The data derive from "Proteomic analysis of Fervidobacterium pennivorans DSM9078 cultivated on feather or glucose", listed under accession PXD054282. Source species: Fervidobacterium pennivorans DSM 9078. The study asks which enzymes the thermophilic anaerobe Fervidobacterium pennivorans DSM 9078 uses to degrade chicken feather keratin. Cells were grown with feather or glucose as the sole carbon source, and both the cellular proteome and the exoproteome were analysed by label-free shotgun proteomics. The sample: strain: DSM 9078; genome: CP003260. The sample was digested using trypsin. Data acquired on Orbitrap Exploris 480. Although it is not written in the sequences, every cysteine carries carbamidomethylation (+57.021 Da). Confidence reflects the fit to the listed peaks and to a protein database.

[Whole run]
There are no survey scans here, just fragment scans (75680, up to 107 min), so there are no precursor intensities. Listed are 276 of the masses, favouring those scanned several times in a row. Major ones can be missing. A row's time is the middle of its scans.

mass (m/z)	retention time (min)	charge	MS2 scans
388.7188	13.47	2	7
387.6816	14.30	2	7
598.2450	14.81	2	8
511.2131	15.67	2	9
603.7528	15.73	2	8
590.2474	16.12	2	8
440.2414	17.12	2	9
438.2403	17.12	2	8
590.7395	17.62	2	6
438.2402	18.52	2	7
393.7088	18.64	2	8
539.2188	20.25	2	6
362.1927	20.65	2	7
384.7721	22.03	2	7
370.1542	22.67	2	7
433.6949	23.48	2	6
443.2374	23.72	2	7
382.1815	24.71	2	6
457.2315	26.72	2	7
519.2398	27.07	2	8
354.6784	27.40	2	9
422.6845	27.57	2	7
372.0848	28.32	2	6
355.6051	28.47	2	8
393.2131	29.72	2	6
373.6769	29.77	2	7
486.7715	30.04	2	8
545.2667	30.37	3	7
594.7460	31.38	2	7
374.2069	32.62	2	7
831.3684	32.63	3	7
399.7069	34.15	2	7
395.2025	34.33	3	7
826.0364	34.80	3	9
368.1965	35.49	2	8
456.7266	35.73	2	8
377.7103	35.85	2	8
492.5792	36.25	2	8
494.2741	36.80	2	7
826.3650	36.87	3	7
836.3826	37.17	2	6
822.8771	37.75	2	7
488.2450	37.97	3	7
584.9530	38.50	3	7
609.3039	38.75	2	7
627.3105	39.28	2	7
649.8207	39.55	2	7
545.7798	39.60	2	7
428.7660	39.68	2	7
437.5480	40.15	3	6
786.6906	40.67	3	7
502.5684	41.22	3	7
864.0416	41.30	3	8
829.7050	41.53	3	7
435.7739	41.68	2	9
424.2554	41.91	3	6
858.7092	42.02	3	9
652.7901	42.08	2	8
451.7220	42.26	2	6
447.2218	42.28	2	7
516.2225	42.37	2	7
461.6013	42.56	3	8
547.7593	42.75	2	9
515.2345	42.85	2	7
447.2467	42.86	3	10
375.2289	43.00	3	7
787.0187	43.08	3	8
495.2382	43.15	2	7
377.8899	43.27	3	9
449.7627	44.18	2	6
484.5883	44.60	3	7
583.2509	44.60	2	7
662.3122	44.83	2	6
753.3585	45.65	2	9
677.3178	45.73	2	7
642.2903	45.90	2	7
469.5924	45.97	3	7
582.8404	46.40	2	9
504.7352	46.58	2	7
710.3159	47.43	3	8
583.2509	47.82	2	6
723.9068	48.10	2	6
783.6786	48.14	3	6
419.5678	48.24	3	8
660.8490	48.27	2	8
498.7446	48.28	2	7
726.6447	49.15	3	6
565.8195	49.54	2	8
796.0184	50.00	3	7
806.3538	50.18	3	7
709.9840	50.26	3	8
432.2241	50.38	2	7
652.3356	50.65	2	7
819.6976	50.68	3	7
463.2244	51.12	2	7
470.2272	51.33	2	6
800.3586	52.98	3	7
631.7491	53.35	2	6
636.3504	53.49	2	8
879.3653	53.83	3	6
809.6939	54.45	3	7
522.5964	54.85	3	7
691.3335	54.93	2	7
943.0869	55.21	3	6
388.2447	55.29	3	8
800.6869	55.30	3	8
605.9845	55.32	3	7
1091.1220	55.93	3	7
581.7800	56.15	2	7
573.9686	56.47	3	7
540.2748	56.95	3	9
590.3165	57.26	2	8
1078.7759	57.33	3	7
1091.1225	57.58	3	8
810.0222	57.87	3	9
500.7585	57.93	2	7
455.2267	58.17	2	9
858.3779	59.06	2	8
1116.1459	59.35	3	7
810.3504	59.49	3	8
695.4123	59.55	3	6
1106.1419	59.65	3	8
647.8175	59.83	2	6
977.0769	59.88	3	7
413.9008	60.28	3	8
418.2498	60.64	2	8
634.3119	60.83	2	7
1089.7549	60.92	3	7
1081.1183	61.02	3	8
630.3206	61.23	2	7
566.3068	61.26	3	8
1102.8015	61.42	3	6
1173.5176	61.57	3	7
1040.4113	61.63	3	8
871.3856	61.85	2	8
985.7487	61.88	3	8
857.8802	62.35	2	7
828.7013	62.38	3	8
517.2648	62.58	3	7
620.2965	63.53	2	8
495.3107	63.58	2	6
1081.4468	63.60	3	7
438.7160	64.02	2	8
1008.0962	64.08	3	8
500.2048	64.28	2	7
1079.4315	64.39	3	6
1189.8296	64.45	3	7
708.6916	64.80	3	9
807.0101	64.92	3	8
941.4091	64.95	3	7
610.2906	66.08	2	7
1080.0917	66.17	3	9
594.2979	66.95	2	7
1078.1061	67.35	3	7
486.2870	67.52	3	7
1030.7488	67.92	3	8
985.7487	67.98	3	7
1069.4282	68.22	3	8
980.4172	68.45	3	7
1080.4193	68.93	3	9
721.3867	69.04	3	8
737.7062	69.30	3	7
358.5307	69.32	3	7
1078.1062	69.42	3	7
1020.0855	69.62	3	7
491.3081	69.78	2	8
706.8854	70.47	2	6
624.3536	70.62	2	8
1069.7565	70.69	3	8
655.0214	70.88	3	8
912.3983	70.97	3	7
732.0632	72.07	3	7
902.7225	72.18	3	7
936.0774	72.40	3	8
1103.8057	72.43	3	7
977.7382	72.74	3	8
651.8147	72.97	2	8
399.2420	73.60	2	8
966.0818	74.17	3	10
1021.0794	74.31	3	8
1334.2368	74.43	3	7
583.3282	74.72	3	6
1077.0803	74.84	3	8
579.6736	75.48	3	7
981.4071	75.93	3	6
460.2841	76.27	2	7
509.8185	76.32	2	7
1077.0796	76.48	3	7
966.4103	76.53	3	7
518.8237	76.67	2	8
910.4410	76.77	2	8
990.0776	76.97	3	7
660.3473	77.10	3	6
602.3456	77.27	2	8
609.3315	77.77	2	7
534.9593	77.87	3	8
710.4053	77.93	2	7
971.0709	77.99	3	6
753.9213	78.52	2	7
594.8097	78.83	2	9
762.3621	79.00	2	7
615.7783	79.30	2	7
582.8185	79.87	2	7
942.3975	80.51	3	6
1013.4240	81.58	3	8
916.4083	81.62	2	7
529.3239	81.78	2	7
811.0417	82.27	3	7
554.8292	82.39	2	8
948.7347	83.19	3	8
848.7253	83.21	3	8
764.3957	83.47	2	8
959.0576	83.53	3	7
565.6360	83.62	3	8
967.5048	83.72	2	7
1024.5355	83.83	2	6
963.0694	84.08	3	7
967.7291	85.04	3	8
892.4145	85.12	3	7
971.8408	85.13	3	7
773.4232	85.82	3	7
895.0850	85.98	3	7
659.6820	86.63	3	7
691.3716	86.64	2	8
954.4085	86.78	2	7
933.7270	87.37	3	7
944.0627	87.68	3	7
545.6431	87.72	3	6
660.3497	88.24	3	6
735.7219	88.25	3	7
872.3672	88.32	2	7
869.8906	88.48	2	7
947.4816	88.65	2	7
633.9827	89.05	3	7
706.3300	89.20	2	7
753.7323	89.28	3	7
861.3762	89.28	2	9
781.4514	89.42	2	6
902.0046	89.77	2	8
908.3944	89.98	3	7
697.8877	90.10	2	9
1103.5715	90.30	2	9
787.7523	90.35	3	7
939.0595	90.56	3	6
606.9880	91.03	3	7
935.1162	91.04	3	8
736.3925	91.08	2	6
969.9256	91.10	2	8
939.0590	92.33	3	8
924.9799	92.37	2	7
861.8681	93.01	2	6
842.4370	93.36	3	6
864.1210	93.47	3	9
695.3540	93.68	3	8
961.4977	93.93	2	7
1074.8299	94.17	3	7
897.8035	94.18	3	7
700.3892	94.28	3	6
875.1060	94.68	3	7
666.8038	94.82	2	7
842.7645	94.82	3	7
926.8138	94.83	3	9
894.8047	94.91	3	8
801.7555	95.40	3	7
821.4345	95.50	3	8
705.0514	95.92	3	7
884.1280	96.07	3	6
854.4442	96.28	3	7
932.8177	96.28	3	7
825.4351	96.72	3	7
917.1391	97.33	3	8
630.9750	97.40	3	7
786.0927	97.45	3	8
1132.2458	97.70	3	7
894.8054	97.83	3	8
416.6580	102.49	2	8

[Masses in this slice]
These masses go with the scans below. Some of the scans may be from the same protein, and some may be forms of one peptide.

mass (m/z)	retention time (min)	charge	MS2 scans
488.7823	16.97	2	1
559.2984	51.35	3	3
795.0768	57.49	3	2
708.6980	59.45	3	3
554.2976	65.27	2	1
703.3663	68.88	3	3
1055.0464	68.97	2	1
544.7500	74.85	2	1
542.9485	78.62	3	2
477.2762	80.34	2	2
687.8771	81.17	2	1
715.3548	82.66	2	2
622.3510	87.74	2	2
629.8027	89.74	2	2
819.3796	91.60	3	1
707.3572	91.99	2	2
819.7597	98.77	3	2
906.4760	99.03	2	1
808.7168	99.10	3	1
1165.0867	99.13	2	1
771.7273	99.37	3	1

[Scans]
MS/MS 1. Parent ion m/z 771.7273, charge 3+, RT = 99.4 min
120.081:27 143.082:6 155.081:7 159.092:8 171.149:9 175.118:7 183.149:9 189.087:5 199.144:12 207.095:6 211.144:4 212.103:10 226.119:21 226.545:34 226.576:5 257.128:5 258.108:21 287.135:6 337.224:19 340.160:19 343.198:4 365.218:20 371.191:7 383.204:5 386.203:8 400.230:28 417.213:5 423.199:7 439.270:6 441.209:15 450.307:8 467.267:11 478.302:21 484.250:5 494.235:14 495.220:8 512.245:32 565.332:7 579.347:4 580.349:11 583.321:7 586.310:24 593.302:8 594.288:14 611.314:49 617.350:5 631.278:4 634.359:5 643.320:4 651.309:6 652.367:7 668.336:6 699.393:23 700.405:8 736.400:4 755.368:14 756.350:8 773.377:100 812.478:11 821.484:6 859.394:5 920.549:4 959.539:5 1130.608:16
Match: AADLMELDPNIGNFLLWPQR, probability 0.99
Peak identities: 175.118 (y1+), 400.230 (y3+), 586.310 (y4+), 699.393 (y5+), 812.478 (y6+), 959.539 (y7+), 1130.608 (y9+), 143.082 (b2+), 258.108 (b3+), 371.191 (b4+), 631.278 (b6+), 859.394 (b8+), 383.204 (y3-NH3+), 343.198 (a4+), 643.320 (internal-PNIGNF), 120.081 (immonium F), 159.092 (immonium W)

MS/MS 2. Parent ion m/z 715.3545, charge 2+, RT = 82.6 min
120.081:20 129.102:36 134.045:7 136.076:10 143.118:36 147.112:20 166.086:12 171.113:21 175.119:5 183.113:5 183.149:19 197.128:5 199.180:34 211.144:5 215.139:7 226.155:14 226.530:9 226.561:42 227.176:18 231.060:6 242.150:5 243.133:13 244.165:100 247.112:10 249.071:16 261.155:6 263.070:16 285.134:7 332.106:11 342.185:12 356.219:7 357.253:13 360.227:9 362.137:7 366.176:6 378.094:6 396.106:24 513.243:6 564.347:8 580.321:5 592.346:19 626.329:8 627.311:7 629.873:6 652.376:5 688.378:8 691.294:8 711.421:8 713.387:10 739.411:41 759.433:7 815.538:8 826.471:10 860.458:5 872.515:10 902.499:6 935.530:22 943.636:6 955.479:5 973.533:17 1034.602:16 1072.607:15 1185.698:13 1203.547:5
Match: ILEVHFPVVM[Oxidation]DD, probability 0.99
Peak identities: 134.045 (y1+), 249.071 (y2+), 396.106 (y3+), 691.294 (y6+), 1203.547 (y10+), 227.176 (b2+), 356.219 (b3+), 592.346 (b5+), 739.411 (b6+), 935.530 (b8+), 1034.602 (b9+), 231.060 (y2-H2O+), 332.106 (y3-CH4SO+), 378.094 (y3-H2O+), 199.180 (a2+), 564.347 (a5+), 711.421 (a6+), 362.137 (internal-VM[Oxidation]D), 366.176 (internal-EVH), 513.243 (internal-EVHF), 120.081 (immonium F)

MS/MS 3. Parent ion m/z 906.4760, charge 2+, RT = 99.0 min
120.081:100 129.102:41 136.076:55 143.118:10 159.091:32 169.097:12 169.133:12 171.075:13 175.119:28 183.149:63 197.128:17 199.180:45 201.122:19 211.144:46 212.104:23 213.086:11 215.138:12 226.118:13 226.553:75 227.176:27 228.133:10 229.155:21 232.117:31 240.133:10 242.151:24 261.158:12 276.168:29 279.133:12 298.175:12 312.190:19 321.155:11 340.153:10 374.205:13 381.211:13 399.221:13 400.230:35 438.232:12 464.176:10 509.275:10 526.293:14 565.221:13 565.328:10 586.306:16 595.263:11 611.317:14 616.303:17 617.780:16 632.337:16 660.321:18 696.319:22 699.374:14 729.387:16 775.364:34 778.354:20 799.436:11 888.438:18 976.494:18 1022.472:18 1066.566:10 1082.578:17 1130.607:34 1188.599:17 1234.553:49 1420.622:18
Match: ELDPNIGNFLLWPQR, probability 0.40
Peak identities: 175.119 (y1+), 400.230 (y3+), 586.306 (y4+), 1130.607 (y9+), 340.153 (b3-H2O+), 215.138 (a2+), 120.081 (immonium F), 159.091 (immonium W)

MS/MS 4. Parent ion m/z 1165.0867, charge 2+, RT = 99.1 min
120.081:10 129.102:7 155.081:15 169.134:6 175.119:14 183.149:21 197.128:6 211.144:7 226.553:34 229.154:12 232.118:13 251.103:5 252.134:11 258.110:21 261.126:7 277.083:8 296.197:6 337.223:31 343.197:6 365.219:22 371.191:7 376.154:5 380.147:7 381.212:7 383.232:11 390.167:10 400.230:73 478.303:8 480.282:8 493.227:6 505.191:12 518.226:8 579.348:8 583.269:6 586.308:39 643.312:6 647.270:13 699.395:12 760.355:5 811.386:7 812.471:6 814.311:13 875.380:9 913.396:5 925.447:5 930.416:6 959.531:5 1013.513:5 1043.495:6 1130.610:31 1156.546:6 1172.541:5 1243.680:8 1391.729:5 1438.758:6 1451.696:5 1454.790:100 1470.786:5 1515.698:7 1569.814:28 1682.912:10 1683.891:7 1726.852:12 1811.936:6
Against scan 1, the neutral mass is about 16.00 Da heavier. Recurring here: scan 1's b4+, y1+, y3+, y4+, y5+, y6+, y7+ and y9+. Moved by the same mass: that scan's b6+ to 647.270, b8+ to 875.380.
Match: AADLM[Oxidation]ELDPNIGNFLLWPQR, probability 0.99
Peak identities: 175.119 (y1+), 400.230 (y3+), 586.308 (y4+), 699.395 (y5+), 812.471 (y6+), 959.531 (y7+), 1130.610 (y9+), 1243.680 (y10+), 1454.790 (y12+), 1569.814 (y13+), 1682.912 (y14+), 1811.936 (y15+), 258.110 (b3+), 371.191 (b4+), 518.226 (b5+), 647.270 (b6+), 760.355 (b7+), 875.380 (b8+), 583.269 (b6-CH4SO+), 811.386 (b8-CH4SO+), 1726.852 (b16-NH3+), 343.197 (a4+), 261.126 (internal-LM[Oxidation]), 277.083 (internal-M[Oxidation]E), 376.154 (internal-DLM[Oxidation]), 390.167 (internal-LM[Oxidation]E), 505.191 (internal-DLM[Oxidation]E), 120.081 (immonium F)

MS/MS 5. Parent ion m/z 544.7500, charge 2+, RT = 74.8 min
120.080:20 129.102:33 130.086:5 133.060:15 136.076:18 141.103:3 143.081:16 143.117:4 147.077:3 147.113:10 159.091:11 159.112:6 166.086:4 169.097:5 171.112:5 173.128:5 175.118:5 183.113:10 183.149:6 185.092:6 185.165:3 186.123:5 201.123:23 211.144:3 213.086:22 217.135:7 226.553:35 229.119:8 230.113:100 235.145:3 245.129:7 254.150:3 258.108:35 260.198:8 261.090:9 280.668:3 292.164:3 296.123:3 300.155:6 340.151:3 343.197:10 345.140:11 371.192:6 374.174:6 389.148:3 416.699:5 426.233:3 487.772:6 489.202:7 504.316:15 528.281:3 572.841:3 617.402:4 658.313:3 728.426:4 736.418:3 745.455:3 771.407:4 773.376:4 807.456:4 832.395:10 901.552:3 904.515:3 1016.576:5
Relative to scan 1, the neutral mass is about 1224.67 Da lighter. Shared peaks include scan 1's b2+, b3+ and b4+.
Match: AADLMELDPN, probability 0.99
Peak identities: 133.060 (y1+), 230.113 (y2+), 345.140 (y3+), 143.081 (b2+), 258.108 (b3+), 371.192 (b4+), 213.086 (y2-NH3+), 343.197 (a4+), 300.155 (internal-ADL), 374.174 (internal-LME), 489.202 (internal-DLME)

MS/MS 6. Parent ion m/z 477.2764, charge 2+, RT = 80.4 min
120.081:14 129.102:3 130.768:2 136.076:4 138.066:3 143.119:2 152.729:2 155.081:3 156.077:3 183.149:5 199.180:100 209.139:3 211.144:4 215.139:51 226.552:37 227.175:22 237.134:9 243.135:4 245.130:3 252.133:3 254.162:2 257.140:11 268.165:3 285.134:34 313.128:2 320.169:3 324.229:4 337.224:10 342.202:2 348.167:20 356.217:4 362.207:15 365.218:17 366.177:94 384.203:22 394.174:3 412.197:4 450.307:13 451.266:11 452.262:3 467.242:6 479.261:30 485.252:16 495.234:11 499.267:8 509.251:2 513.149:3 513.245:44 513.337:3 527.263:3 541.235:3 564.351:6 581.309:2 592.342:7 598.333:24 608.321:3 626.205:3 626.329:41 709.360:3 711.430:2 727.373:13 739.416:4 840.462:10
Against scan 2, this peptide measures about 476.16 Da lighter. Recurring here: scan 2's b2+, b3+, b5+ and b6+. Moved by the same mass: scan 2's y6+ to 215.139 (y2+ here).
Match: ILEVHFPV, probability 0.99
Peak identities: 215.139 (y2+), 362.207 (y3+), 499.267 (y4+), 598.333 (y5+), 727.373 (y6+), 840.462 (y7+), 227.175 (b2+), 356.217 (b3+), 592.342 (b5+), 739.416 (b6+), 709.360 (y6-H2O+), 199.180 (a2+), 564.351 (a5+), 342.202 (internal-LEV), 348.167 (internal-EVH-H2O), 366.177 (internal-EVH), 384.203 (internal-VHF), 479.261 (internal-LEVH), 513.245 (internal-EVHF), 120.081 (immonium F)

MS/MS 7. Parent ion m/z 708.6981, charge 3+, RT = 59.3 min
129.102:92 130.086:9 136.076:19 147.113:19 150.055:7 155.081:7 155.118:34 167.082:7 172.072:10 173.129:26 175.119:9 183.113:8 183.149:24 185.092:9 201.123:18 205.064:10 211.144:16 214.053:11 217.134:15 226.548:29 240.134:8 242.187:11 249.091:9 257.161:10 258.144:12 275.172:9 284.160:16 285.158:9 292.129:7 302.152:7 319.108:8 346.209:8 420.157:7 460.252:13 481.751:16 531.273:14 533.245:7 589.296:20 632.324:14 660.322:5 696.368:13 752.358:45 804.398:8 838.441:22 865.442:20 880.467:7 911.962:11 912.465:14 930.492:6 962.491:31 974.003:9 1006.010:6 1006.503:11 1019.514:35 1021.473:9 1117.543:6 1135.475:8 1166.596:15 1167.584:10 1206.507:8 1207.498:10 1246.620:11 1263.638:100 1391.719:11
Match: LSTM[Oxidation]GNLKPFGPLYENAQK, probability 0.99
Peak identities: 147.113 (y1+), 275.172 (y2+), 346.209 (y3+), 460.252 (y4+), 589.296 (y5+), 752.358 (y6+), 865.442 (y7+), 962.491 (y8+), 481.751 (y8++), 1019.514 (y9+), 1166.596 (y10+), 1263.638 (y11+), 632.324 (y11++), 1391.719 (y12+), 696.368 (y12++), 838.441 (y15++), 911.962 (y16++), 1006.010 (y18++), 201.123 (b2+), 129.102 (y1-H2O+), 130.086 (y1-NH3+), 257.161 (y2-H2O+), 258.144 (y2-NH3+), 1246.620 (y11-NH3+), 974.003 (y18-CH4SO++), 183.113 (b2-H2O+), 284.160 (b3-H2O+), 173.129 (a2+), 155.081 (internal-GP), 172.072 (internal-GN), 183.149 (internal-PL-CO), 205.064 (internal-M[Oxidation]G), 211.144 (internal-PL), 242.187 (internal-LK), 249.091 (internal-TM[Oxidation]), 285.158 (internal-GNL), 302.152 (internal-PFG), 319.108 (internal-M[Oxidation]GN), 420.157 (internal-TM[Oxidation]GN), 136.076 (immonium Y), 912.465 (y16++ iso1), 1006.503 (y18++ iso1)

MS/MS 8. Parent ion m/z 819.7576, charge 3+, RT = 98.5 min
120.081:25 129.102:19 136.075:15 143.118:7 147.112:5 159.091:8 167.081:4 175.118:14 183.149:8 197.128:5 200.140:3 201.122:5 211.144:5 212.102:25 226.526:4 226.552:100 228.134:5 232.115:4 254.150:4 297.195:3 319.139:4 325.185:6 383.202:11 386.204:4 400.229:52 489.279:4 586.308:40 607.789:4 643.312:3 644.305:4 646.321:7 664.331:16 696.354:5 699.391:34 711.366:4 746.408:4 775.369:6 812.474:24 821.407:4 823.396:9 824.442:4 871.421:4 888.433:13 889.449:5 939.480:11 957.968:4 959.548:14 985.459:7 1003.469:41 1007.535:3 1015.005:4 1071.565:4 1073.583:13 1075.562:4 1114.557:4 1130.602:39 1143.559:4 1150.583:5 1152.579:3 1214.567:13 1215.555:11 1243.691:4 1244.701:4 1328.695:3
Against scan 4, this peptide measures about 128.09 Da heavier. Shared peaks include scan 4's y1+, y3+, y4+, y5+, y6+, y7+, y9+ and y10+. Moved by the same mass: that scan's b3+ to 386.204 (b4+ here), b5+ to 646.321 (b6+ here), b6+ to 775.369 (b7+ here), b8+ to 1003.469 (b9+ here).
Match: KAADLM[Oxidation]ELDPNIGNFLLWPQR, probability 0.99
Peak identities: 175.118 (y1+), 400.229 (y3+), 586.308 (y4+), 699.391 (y5+), 812.474 (y6+), 959.548 (y7+), 1073.583 (y8+), 1130.602 (y9+), 1243.691 (y10+), 200.140 (b2+), 386.204 (b4+), 646.321 (b6+), 775.369 (b7+), 1003.469 (b9+), 1214.567 (b11+), 607.789 (b11++), 664.331 (b12++), 823.396 (b15++), 383.202 (y3-NH3+), 254.150 (b3-NH3+), 711.366 (b7-CH4SO+), 871.421 (b8-NH3+), 939.480 (b9-CH4SO+), 985.459 (b9-H2O+), 212.102 (internal-PN), 228.134 (internal-NI), 319.139 (internal-GNF), 325.185 (internal-PNI), 120.081 (immonium F), 159.091 (immonium W), 1244.701 (y10+ iso1)

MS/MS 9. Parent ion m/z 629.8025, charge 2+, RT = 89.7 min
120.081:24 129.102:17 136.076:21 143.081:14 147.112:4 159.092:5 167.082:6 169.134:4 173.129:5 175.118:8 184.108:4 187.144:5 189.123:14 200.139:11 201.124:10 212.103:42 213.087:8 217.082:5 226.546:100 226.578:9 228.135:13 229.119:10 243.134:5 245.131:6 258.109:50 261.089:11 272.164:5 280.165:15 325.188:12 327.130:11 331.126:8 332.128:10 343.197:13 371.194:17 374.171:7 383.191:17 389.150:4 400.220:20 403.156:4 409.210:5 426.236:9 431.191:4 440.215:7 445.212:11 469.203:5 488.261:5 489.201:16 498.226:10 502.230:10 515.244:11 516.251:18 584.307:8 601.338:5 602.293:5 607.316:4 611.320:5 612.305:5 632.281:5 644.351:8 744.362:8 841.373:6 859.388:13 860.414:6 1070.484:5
Against scan 5, this peptide measures about 170.11 Da heavier. Recurring here: that scan's b2+, b3+ and b4+. Shifted by that mass: scan 5's y2+ to 400.220 (y4+ here), y3+ to 515.244 (y5+ here).
Match: AADLMELDPNIG, probability 0.99
Peak identities: 189.123 (y2+), 400.220 (y4+), 515.244 (y5+), 143.081 (b2+), 258.109 (b3+), 371.194 (b4+), 502.230 (b5+), 744.362 (b7+), 859.388 (b8+), 1070.484 (b10+), 383.191 (y4-NH3+), 498.226 (y5-NH3+), 841.373 (b8-H2O+), 343.197 (a4+), 325.188 (internal-PNI), 327.130 (internal-DPN), 440.215 (internal-LDPN), 489.201 (internal-DLME)

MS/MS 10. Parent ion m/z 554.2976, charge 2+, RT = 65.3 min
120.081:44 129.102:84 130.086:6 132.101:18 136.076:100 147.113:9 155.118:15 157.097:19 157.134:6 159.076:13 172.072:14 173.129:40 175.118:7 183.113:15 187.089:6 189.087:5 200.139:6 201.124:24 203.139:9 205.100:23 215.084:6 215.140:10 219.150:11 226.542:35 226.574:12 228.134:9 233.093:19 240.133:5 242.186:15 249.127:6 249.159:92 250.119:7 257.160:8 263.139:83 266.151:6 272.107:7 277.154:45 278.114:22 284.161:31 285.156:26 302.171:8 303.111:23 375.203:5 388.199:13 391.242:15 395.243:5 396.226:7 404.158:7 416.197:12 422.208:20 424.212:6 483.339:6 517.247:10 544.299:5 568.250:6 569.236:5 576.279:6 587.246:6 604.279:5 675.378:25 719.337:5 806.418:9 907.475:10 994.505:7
Match: LSTMGNLKPF, probability 0.99
Peak identities: 263.139 (y2+), 391.242 (y3+), 675.378 (y6+), 806.418 (y7+), 907.475 (y8+), 994.505 (y9+), 201.124 (b2+), 302.171 (b3+), 604.279 (b6+), 183.113 (b2-H2O+), 284.161 (b3-H2O+), 587.246 (b6-NH3+), 173.129 (a2+), 576.279 (a6+), 285.156 (internal-GNL), 303.111 (internal-MGN), 404.158 (internal-TMGN), 416.197 (internal-MGNL), 120.081 (immonium F)

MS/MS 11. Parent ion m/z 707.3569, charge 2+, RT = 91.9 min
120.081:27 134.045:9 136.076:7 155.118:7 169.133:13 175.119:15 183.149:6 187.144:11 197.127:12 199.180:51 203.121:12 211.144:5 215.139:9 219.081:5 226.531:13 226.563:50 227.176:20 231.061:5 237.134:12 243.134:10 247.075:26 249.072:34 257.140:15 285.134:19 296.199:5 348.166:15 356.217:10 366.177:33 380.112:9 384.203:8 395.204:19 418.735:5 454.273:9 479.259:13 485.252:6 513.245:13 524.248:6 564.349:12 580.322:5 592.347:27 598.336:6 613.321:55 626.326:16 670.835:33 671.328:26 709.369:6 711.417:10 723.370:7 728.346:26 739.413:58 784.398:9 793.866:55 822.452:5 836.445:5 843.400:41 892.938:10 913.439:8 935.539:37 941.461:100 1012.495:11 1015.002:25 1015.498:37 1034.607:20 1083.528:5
Relative to scan 2, this peptide measures about 16.00 Da lighter. Recurring here: that scan's b2+, b3+, b5+, b6+, b8+, b9+, y1+ and y2+. Shifted by that mass: that scan's y3+ to 380.112.
Match: ILEVHFPVVMDD, probability 0.99
Peak identities: 134.045 (y1+), 249.072 (y2+), 380.112 (y3+), 227.176 (b2+), 356.217 (b3+), 592.347 (b5+), 739.413 (b6+), 418.735 (b7++), 935.539 (b8+), 1034.607 (b9+), 231.061 (y2-H2O+), 199.180 (a2+), 564.349 (a5+), 711.417 (a6+), 296.199 (internal-PVV), 348.166 (internal-EVH-H2O), 366.177 (internal-EVH), 384.203 (internal-VHF), 479.259 (internal-LEVH), 513.245 (internal-EVHF), 120.081 (immonium F)

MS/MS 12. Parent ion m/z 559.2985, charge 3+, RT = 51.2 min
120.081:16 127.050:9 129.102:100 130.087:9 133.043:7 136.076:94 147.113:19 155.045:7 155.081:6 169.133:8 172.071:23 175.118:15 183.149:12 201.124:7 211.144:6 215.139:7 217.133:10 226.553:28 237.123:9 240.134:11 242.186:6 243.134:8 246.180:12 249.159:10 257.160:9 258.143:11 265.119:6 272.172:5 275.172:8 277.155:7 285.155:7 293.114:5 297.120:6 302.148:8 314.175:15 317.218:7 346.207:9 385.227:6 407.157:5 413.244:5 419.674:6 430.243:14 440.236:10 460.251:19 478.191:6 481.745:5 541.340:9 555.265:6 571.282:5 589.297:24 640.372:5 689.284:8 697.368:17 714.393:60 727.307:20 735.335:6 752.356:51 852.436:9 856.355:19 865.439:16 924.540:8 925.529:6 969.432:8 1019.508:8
Relative to scan 7, the neutral mass is about 448.20 Da lighter. The peaks in common include that scan's y2+, y3+, y4+, y5+, y6+, y7+, y8++ and y9+.
Match: GNLKPFGPLYENAQK, probability 0.99
Peak identities: 147.113 (y1+), 275.172 (y2+), 346.207 (y3+), 460.251 (y4+), 589.297 (y5+), 752.356 (y6+), 865.439 (y7+), 481.745 (y8++), 1019.508 (y9+), 172.071 (b2+), 285.155 (b3+), 413.244 (b4+), 714.393 (b7+), 924.540 (b9+), 129.102 (y1-H2O+), 130.087 (y1-NH3+), 258.143 (y2-NH3+), 571.282 (y5-H2O+), 735.335 (y6-NH3+), 155.045 (b2-NH3+), 697.368 (b7-NH3+), 257.160 (a3+), 155.081 (internal-GP), 183.149 (internal-PL-CO), 211.144 (internal-PL), 242.186 (internal-LK), 249.159 (internal-LY-CO), 265.119 (internal-YE-CO), 277.155 (internal-LY), 293.114 (internal-YE), 302.148 (internal-PFG), 407.157 (internal-YEN), 430.243 (internal-KPFG), 478.191 (internal-YENA), 120.081 (immonium F), 136.076 (immonium Y)

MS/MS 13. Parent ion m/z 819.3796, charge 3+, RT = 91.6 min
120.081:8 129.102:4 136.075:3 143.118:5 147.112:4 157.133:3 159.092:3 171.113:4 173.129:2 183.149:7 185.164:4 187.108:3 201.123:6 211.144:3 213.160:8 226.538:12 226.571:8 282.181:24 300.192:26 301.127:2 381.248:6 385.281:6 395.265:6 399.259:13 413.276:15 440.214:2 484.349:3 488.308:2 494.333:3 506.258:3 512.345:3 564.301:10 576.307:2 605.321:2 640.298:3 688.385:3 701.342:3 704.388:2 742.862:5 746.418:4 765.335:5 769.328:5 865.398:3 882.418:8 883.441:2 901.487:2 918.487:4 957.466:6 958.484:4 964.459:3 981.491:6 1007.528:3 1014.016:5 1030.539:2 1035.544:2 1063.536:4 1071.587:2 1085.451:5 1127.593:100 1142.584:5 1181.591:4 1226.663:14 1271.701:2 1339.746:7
Match: unassigned

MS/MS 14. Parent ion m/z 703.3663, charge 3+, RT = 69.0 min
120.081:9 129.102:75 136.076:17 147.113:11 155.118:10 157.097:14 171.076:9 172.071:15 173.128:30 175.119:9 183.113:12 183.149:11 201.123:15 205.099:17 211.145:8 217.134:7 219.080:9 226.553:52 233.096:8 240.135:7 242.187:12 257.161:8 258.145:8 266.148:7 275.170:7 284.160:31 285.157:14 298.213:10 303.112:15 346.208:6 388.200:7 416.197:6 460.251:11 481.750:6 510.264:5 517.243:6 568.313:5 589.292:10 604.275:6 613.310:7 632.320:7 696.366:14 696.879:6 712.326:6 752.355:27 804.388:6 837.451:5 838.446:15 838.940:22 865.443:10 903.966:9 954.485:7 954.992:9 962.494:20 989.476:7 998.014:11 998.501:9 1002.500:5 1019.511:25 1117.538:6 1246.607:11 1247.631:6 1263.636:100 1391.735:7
Against scan 7, this peptide measures about 16.00 Da lighter. The peaks in common include that scan's y8+, y8++, y9+, y11+, y11++, y12+, y12++ and y15++. Moved by the same mass, divided by the ion's charge: scan 7's y16++ to 903.966, y18++ to 998.014.
Match: LSTMGNLKPFGPLYENAQK, probability 0.99
Peak identities: 147.113 (y1+), 275.170 (y2+), 346.208 (y3+), 460.251 (y4+), 589.292 (y5+), 752.355 (y6+), 865.443 (y7+), 962.494 (y8+), 481.750 (y8++), 1019.511 (y9+), 510.264 (y9++), 1263.636 (y11+), 632.320 (y11++), 1391.735 (y12+), 696.366 (y12++), 838.446 (y15++), 903.966 (y16++), 954.485 (y17++), 998.014 (y18++), 201.123 (b2+), 604.275 (b6+), 129.102 (y1-H2O+), 257.161 (y2-H2O+), 258.145 (y2-NH3+), 1002.500 (y9-NH3+), 1246.607 (y11-NH3+), 989.476 (y18-NH3++), 183.113 (b2-H2O+), 284.160 (b3-H2O+), 173.128 (a2+), 172.071 (internal-GN), 183.149 (internal-PL-CO), 205.099 (internal-TM-CO), 211.145 (internal-PL), 233.096 (internal-TM), 242.187 (internal-LK), 285.157 (internal-GNL), 303.112 (internal-MGN), 416.197 (internal-MGNL), 120.081 (immonium F), 136.076 (immonium Y), 838.940 (y15++ iso1), 954.992 (y17++ iso1)

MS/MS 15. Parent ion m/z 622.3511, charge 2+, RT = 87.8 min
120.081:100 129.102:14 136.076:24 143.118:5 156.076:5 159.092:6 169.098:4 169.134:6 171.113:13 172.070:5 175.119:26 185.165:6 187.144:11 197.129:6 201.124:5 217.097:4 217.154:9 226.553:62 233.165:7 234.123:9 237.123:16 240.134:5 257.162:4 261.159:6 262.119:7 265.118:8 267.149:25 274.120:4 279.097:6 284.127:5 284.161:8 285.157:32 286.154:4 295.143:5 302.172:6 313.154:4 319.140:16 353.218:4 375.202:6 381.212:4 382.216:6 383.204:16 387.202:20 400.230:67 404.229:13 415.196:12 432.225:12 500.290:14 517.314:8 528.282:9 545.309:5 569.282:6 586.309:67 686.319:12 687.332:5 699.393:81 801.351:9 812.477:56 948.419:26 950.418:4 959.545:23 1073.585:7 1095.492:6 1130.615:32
Compared with scan 1, the neutral mass is about 1069.47 Da lighter. Shared peaks include scan 1's y1+, y3+, y4+, y5+, y6+, y7+ and y9+.
Match: IGNFLLWPQR, probability 0.99
Peak identities: 175.119 (y1+), 400.230 (y3+), 586.309 (y4+), 699.393 (y5+), 812.477 (y6+), 959.545 (y7+), 1073.585 (y8+), 1130.615 (y9+), 171.113 (b2+), 285.157 (b3+), 432.225 (b4+), 545.309 (b5+), 286.154 (y2-NH3+), 383.204 (y3-NH3+), 569.282 (y4-NH3+), 415.196 (b4-NH3+), 528.282 (b5-NH3+), 143.118 (a2+), 257.162 (a3+), 404.229 (a4+), 517.314 (a5+), 172.070 (internal-GN), 233.165 (internal-FL-CO), 234.123 (internal-NF-CO), 261.159 (internal-FL), 262.119 (internal-NF), 319.140 (internal-GNF), 375.202 (internal-NFL), 120.081 (immonium F), 159.092 (immonium W)

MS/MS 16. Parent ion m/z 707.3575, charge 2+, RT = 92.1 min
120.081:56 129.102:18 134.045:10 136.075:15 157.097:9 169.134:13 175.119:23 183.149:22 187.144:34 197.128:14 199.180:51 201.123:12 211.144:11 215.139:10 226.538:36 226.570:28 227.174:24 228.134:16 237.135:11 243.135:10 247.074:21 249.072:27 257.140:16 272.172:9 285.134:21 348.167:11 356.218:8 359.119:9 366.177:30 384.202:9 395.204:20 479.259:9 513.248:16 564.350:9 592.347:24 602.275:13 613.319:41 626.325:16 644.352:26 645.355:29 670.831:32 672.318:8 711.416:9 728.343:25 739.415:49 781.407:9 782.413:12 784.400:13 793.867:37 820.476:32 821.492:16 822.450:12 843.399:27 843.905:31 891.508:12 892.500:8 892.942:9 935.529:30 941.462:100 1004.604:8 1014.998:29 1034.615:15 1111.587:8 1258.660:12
The same precursor as scan 11 and at about the same time. The peaks in common include that scan's b2+, b3+, b5+, b6+, b8+, b9+, y1+ and y2+.
Match: ILEVHFPVVMDD, probability 0.99
Peak identities: 134.045 (y1+), 249.072 (y2+), 227.174 (b2+), 356.218 (b3+), 592.347 (b5+), 739.415 (b6+), 935.529 (b8+), 1034.615 (b9+), 199.180 (a2+), 564.350 (a5+), 711.416 (a6+), 348.167 (internal-EVH-H2O), 366.177 (internal-EVH), 384.202 (internal-VHF), 479.259 (internal-LEVH), 513.248 (internal-EVHF), 120.081 (immonium F)

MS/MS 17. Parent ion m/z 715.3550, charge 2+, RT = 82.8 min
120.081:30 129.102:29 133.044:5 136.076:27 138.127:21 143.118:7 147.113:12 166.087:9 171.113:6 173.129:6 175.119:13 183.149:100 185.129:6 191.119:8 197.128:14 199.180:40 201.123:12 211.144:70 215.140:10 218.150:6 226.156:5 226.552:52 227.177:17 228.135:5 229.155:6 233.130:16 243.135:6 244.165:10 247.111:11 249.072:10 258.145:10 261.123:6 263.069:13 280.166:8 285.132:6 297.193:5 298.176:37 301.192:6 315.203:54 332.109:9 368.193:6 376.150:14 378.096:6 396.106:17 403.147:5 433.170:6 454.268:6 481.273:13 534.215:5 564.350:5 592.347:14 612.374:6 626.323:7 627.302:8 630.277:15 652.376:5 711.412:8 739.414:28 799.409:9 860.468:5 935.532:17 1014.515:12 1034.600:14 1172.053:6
Same precursor as scan 2 and at about the same time. Shared peaks include that scan's b2+, b5+, b6+, b8+, b9+, y2+ and y3+.
Match: ILEVHFPVVM[Oxidation]DD, probability 0.99
Peak identities: 249.072 (y2+), 396.106 (y3+), 227.177 (b2+), 592.347 (b5+), 739.414 (b6+), 935.532 (b8+), 1034.600 (b9+), 332.109 (y3-CH4SO+), 378.096 (y3-H2O+), 627.302 (y6-CH4SO+), 199.180 (a2+), 564.350 (a5+), 120.081 (immonium F)

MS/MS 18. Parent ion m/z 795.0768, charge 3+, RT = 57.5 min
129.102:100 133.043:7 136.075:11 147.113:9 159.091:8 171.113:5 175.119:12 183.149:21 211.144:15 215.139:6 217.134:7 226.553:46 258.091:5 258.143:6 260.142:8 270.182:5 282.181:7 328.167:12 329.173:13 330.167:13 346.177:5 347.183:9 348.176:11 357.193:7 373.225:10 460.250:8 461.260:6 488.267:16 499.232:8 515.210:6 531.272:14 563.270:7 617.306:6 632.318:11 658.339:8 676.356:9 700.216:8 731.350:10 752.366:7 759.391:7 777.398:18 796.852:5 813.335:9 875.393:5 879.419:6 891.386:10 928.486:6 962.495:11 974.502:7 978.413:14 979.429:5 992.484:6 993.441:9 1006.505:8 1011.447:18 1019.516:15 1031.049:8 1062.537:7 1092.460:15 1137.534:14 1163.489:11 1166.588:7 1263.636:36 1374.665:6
Relative to scan 7, the neutral mass is about 259.14 Da heavier. Recurring here: that scan's y1+, y6+, y8+, y9+, y10+, y11+ and y11++. Shifted by that mass: that scan's b2+ to 460.250 (b4+ here).
Match: MKLSTM[Oxidation]GNLKPFGPLYENAQK, probability 0.99
Peak identities: 147.113 (y1+), 752.366 (y6+), 962.495 (y8+), 1019.516 (y9+), 1166.588 (y10+), 1263.636 (y11+), 632.318 (y11++), 1062.537 (y19++), 260.142 (b2+), 373.225 (b3+), 460.250 (b4+), 879.419 (b8+), 992.484 (b9+), 129.102 (y1-H2O+), 258.143 (y2-NH3+), 928.486 (b9-CH4SO+), 136.075 (immonium Y)

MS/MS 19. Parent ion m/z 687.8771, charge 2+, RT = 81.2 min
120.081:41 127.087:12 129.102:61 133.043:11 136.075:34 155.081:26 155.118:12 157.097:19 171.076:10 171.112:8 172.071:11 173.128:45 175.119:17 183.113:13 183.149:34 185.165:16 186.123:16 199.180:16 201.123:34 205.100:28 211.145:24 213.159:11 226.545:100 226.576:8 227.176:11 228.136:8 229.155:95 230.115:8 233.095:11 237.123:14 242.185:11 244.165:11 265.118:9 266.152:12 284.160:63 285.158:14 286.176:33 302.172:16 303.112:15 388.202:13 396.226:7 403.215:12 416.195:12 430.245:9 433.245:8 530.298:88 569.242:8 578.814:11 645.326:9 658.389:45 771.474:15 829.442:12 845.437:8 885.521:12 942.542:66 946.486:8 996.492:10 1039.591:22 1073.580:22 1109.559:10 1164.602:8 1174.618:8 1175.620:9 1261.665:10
Relative to scan 10, the neutral mass is about 267.16 Da heavier. Shared peaks include that scan's b2+ and b3+. Moved by the same mass: scan 10's y2+ to 530.298 (y5+ here), y3+ to 658.389 (y6+ here), y6+ to 942.542 (y9+ here), y7+ to 1073.580 (y10+ here), y8+ to 1174.618 (y11+ here).
Match: LSTMGNLKPFGPL, probability 0.99
Peak identities: 229.155 (y2+), 286.176 (y3+), 433.245 (y4+), 530.298 (y5+), 658.389 (y6+), 771.474 (y7+), 885.521 (y8+), 942.542 (y9+), 1073.580 (y10+), 1174.618 (y11+), 1261.665 (y12+), 201.123 (b2+), 302.172 (b3+), 211.145 (y2-H2O+), 578.814 (y11-H2O++), 183.113 (b2-H2O+), 284.160 (b3-H2O+), 173.128 (a2+), 127.087 (internal-GP-CO), 155.081 (internal-GP), 172.071 (internal-GN), 205.100 (internal-TM-CO), 228.136 (internal-NL), 233.095 (internal-TM), 242.185 (internal-LK), 285.158 (internal-GNL), 303.112 (internal-MGN), 416.195 (internal-MGNL), 430.245 (internal-KPFG), 120.081 (immonium F), 1175.620 (y11+ iso1)

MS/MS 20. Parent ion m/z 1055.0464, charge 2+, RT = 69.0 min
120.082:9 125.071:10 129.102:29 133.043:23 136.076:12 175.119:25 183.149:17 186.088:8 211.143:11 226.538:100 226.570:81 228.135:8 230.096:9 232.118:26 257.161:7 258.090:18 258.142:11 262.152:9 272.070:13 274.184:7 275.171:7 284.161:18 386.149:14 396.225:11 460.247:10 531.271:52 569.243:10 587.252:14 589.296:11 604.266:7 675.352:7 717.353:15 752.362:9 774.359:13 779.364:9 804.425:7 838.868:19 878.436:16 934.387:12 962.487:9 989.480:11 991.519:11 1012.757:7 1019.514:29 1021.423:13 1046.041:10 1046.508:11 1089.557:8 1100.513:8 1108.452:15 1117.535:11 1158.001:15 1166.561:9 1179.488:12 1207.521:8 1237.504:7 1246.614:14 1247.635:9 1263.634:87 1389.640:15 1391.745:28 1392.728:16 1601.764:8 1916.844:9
Match: LSTMGNLKPFGPLYENAQK via the M+1 peak, probability 0.99
Peak identities: 275.171 (y2+), 460.247 (y4+), 589.296 (y5+), 752.362 (y6+), 962.487 (y8+), 1019.514 (y9+), 1166.561 (y10+), 1263.634 (y11+), 1391.745 (y12+), 604.266 (b6+), 717.353 (b7+), 1089.557 (b10+), 129.102 (y1-H2O+), 257.161 (y2-H2O+), 258.142 (y2-NH3+), 1246.614 (y11-NH3+), 989.480 (y18-NH3++), 284.161 (b3-H2O+), 587.252 (b6-NH3+), 1046.041 (precursor-NH3++), 120.082 (immonium F), 136.076 (immonium Y)

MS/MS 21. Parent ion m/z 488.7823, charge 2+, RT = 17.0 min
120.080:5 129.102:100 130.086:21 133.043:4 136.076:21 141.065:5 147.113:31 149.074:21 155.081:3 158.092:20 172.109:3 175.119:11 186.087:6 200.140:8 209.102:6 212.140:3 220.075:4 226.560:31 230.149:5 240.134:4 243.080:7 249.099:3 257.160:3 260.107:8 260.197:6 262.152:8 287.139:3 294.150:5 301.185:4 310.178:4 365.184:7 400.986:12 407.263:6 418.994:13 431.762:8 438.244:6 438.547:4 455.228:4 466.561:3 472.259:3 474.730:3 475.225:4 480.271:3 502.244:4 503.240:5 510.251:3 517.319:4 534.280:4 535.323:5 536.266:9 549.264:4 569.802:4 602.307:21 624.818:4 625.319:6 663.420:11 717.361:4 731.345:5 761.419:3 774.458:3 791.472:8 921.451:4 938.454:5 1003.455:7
Match: NAQKQFLK, probability 0.99
Peak identities: 147.113 (y1+), 260.197 (y2+), 407.263 (y3+), 535.323 (y4+), 663.420 (y5+), 791.472 (y6+), 431.762 (y7++), 186.087 (b2+), 717.361 (b6+), 129.102 (y1-H2O+), 130.086 (y1-NH3+), 774.458 (y6-NH3+), 158.092 (a2+), 480.271 (precursor-NH3++), 120.080 (immonium F)

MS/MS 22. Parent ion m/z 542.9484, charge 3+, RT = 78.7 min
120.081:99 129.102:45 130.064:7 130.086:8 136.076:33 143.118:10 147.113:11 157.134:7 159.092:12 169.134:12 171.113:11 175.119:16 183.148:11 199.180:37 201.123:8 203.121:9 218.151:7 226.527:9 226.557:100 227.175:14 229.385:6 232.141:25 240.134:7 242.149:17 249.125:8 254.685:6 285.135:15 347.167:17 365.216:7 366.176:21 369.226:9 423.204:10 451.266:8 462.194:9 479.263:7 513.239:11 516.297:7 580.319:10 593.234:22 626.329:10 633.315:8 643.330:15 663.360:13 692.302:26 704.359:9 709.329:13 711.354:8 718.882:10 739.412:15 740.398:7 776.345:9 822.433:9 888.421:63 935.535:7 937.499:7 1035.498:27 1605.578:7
Compared with scan 16, the neutral mass is about 213.12 Da heavier. Recurring here: scan 16's b2+, b6+ and b8+. Moved by the same mass: scan 16's y1+ to 347.167 (y3+ here), y2+ to 462.194 (y4+ here).
Match: ILEVHFPVVMDDGR, probability 0.99
Peak identities: 175.119 (y1+), 232.141 (y2+), 347.167 (y3+), 462.194 (y4+), 593.234 (y5+), 692.302 (y6+), 888.421 (y8+), 1035.498 (y9+), 227.175 (b2+), 739.412 (b6+), 935.535 (b8+), 199.180 (a2+), 366.176 (internal-EVH), 479.263 (internal-LEVH), 120.081 (immonium F)

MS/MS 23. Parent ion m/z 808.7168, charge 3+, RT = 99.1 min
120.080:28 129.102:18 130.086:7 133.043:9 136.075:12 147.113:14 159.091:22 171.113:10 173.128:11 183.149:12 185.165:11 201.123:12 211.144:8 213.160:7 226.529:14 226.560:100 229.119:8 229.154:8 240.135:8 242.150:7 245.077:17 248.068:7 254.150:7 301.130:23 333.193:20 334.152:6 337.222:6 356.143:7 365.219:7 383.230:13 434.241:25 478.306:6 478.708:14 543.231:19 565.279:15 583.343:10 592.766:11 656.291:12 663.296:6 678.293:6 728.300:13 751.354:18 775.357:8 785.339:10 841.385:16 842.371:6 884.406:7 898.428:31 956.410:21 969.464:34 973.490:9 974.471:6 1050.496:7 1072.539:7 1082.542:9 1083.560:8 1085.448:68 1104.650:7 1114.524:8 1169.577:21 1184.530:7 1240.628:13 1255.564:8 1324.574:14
Match: YHPDTNLDEVASLAFWMTWK, probability 0.99
Peak identities: 147.113 (y1+), 333.193 (y2+), 434.241 (y3+), 565.279 (y4+), 751.354 (y5+), 898.428 (y6+), 969.464 (y7+), 1082.542 (y8+), 1169.577 (y9+), 1240.628 (y10+), 301.130 (b2+), 728.300 (b6+), 841.385 (b7+), 956.410 (b8+), 478.708 (b8++), 1085.448 (b9+), 543.231 (b9++), 1184.530 (b10+), 592.766 (b10++), 1255.564 (b11+), 129.102 (y1-H2O+), 130.086 (y1-NH3+), 356.143 (b6-NH3++), 1324.574 (b12-H2O+), 171.113 (internal-VA), 173.128 (internal-SL-CO), 201.123 (internal-SL), 229.119 (internal-LD), 245.077 (internal-DE), 656.291 (internal-PDTNLD), 120.080 (immonium F), 136.075 (immonium Y), 159.091 (immonium W)

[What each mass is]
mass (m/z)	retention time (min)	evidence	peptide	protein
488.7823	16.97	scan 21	NAQKQFLK	Glutamate dehydrogenase (H9UD41)
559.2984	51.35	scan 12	GNLKPFGPLYENAQK	Glutamate dehydrogenase (H9UD41)
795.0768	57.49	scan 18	MKLSTM[Oxidation]GNLKPFGPLYENAQK	Glutamate dehydrogenase (H9UD41)
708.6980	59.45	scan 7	LSTM[Oxidation]GNLKPFGPLYENAQK	Glutamate dehydrogenase (H9UD41)
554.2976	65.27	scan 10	LSTMGNLKPF	Glutamate dehydrogenase (H9UD41)
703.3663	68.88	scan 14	LSTMGNLKPFGPLYENAQK	Glutamate dehydrogenase (H9UD41)
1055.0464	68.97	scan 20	LSTMGNLKPFGPLYENAQK via the M+1 peak	Glutamate dehydrogenase (H9UD41)
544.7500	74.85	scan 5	AADLMELDPN	Glutamate dehydrogenase (H9UD41)
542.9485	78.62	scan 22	ILEVHFPVVMDDGR	Glutamate dehydrogenase (H9UD41)
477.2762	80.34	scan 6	ILEVHFPV	Glutamate dehydrogenase (H9UD41)
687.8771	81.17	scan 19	LSTMGNLKPFGPL	Glutamate dehydrogenase (H9UD41)
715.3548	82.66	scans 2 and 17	ILEVHFPVVM[Oxidation]DD	Glutamate dehydrogenase (H9UD41)
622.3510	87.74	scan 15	IGNFLLWPQR	Glutamate dehydrogenase (H9UD41)
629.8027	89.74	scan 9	AADLMELDPNIG	Glutamate dehydrogenase (H9UD41)
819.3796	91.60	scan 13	unlabelled	-
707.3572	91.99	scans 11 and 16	ILEVHFPVVMDD	Glutamate dehydrogenase (H9UD41)
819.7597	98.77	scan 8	KAADLM[Oxidation]ELDPNIGNFLLWPQR	Glutamate dehydrogenase (H9UD41)
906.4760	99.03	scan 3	ELDPNIGNFLLWPQR (only a guess)	Glutamate dehydrogenase (H9UD41), if the peptide is right
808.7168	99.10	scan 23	YHPDTNLDEVASLAFWMTWK	Glutamate dehydrogenase (H9UD41)
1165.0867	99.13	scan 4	AADLM[Oxidation]ELDPNIGNFLLWPQR	Glutamate dehydrogenase (H9UD41)
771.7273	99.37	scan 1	AADLMELDPNIGNFLLWPQR	Glutamate dehydrogenase (H9UD41)

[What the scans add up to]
- Scans 1, 2, 4, 5, 6, 7, 8, 9, 10, 11, 12, 14, 15, 16, 17, 18, 19, 20, 21, 22 and 23: 15 peptides of Glutamate dehydrogenase (Ferpe_1357, H9UD41). These scans cover residues 1-59 and 83-102 of its 427 residues. Scan 3 may belong here too.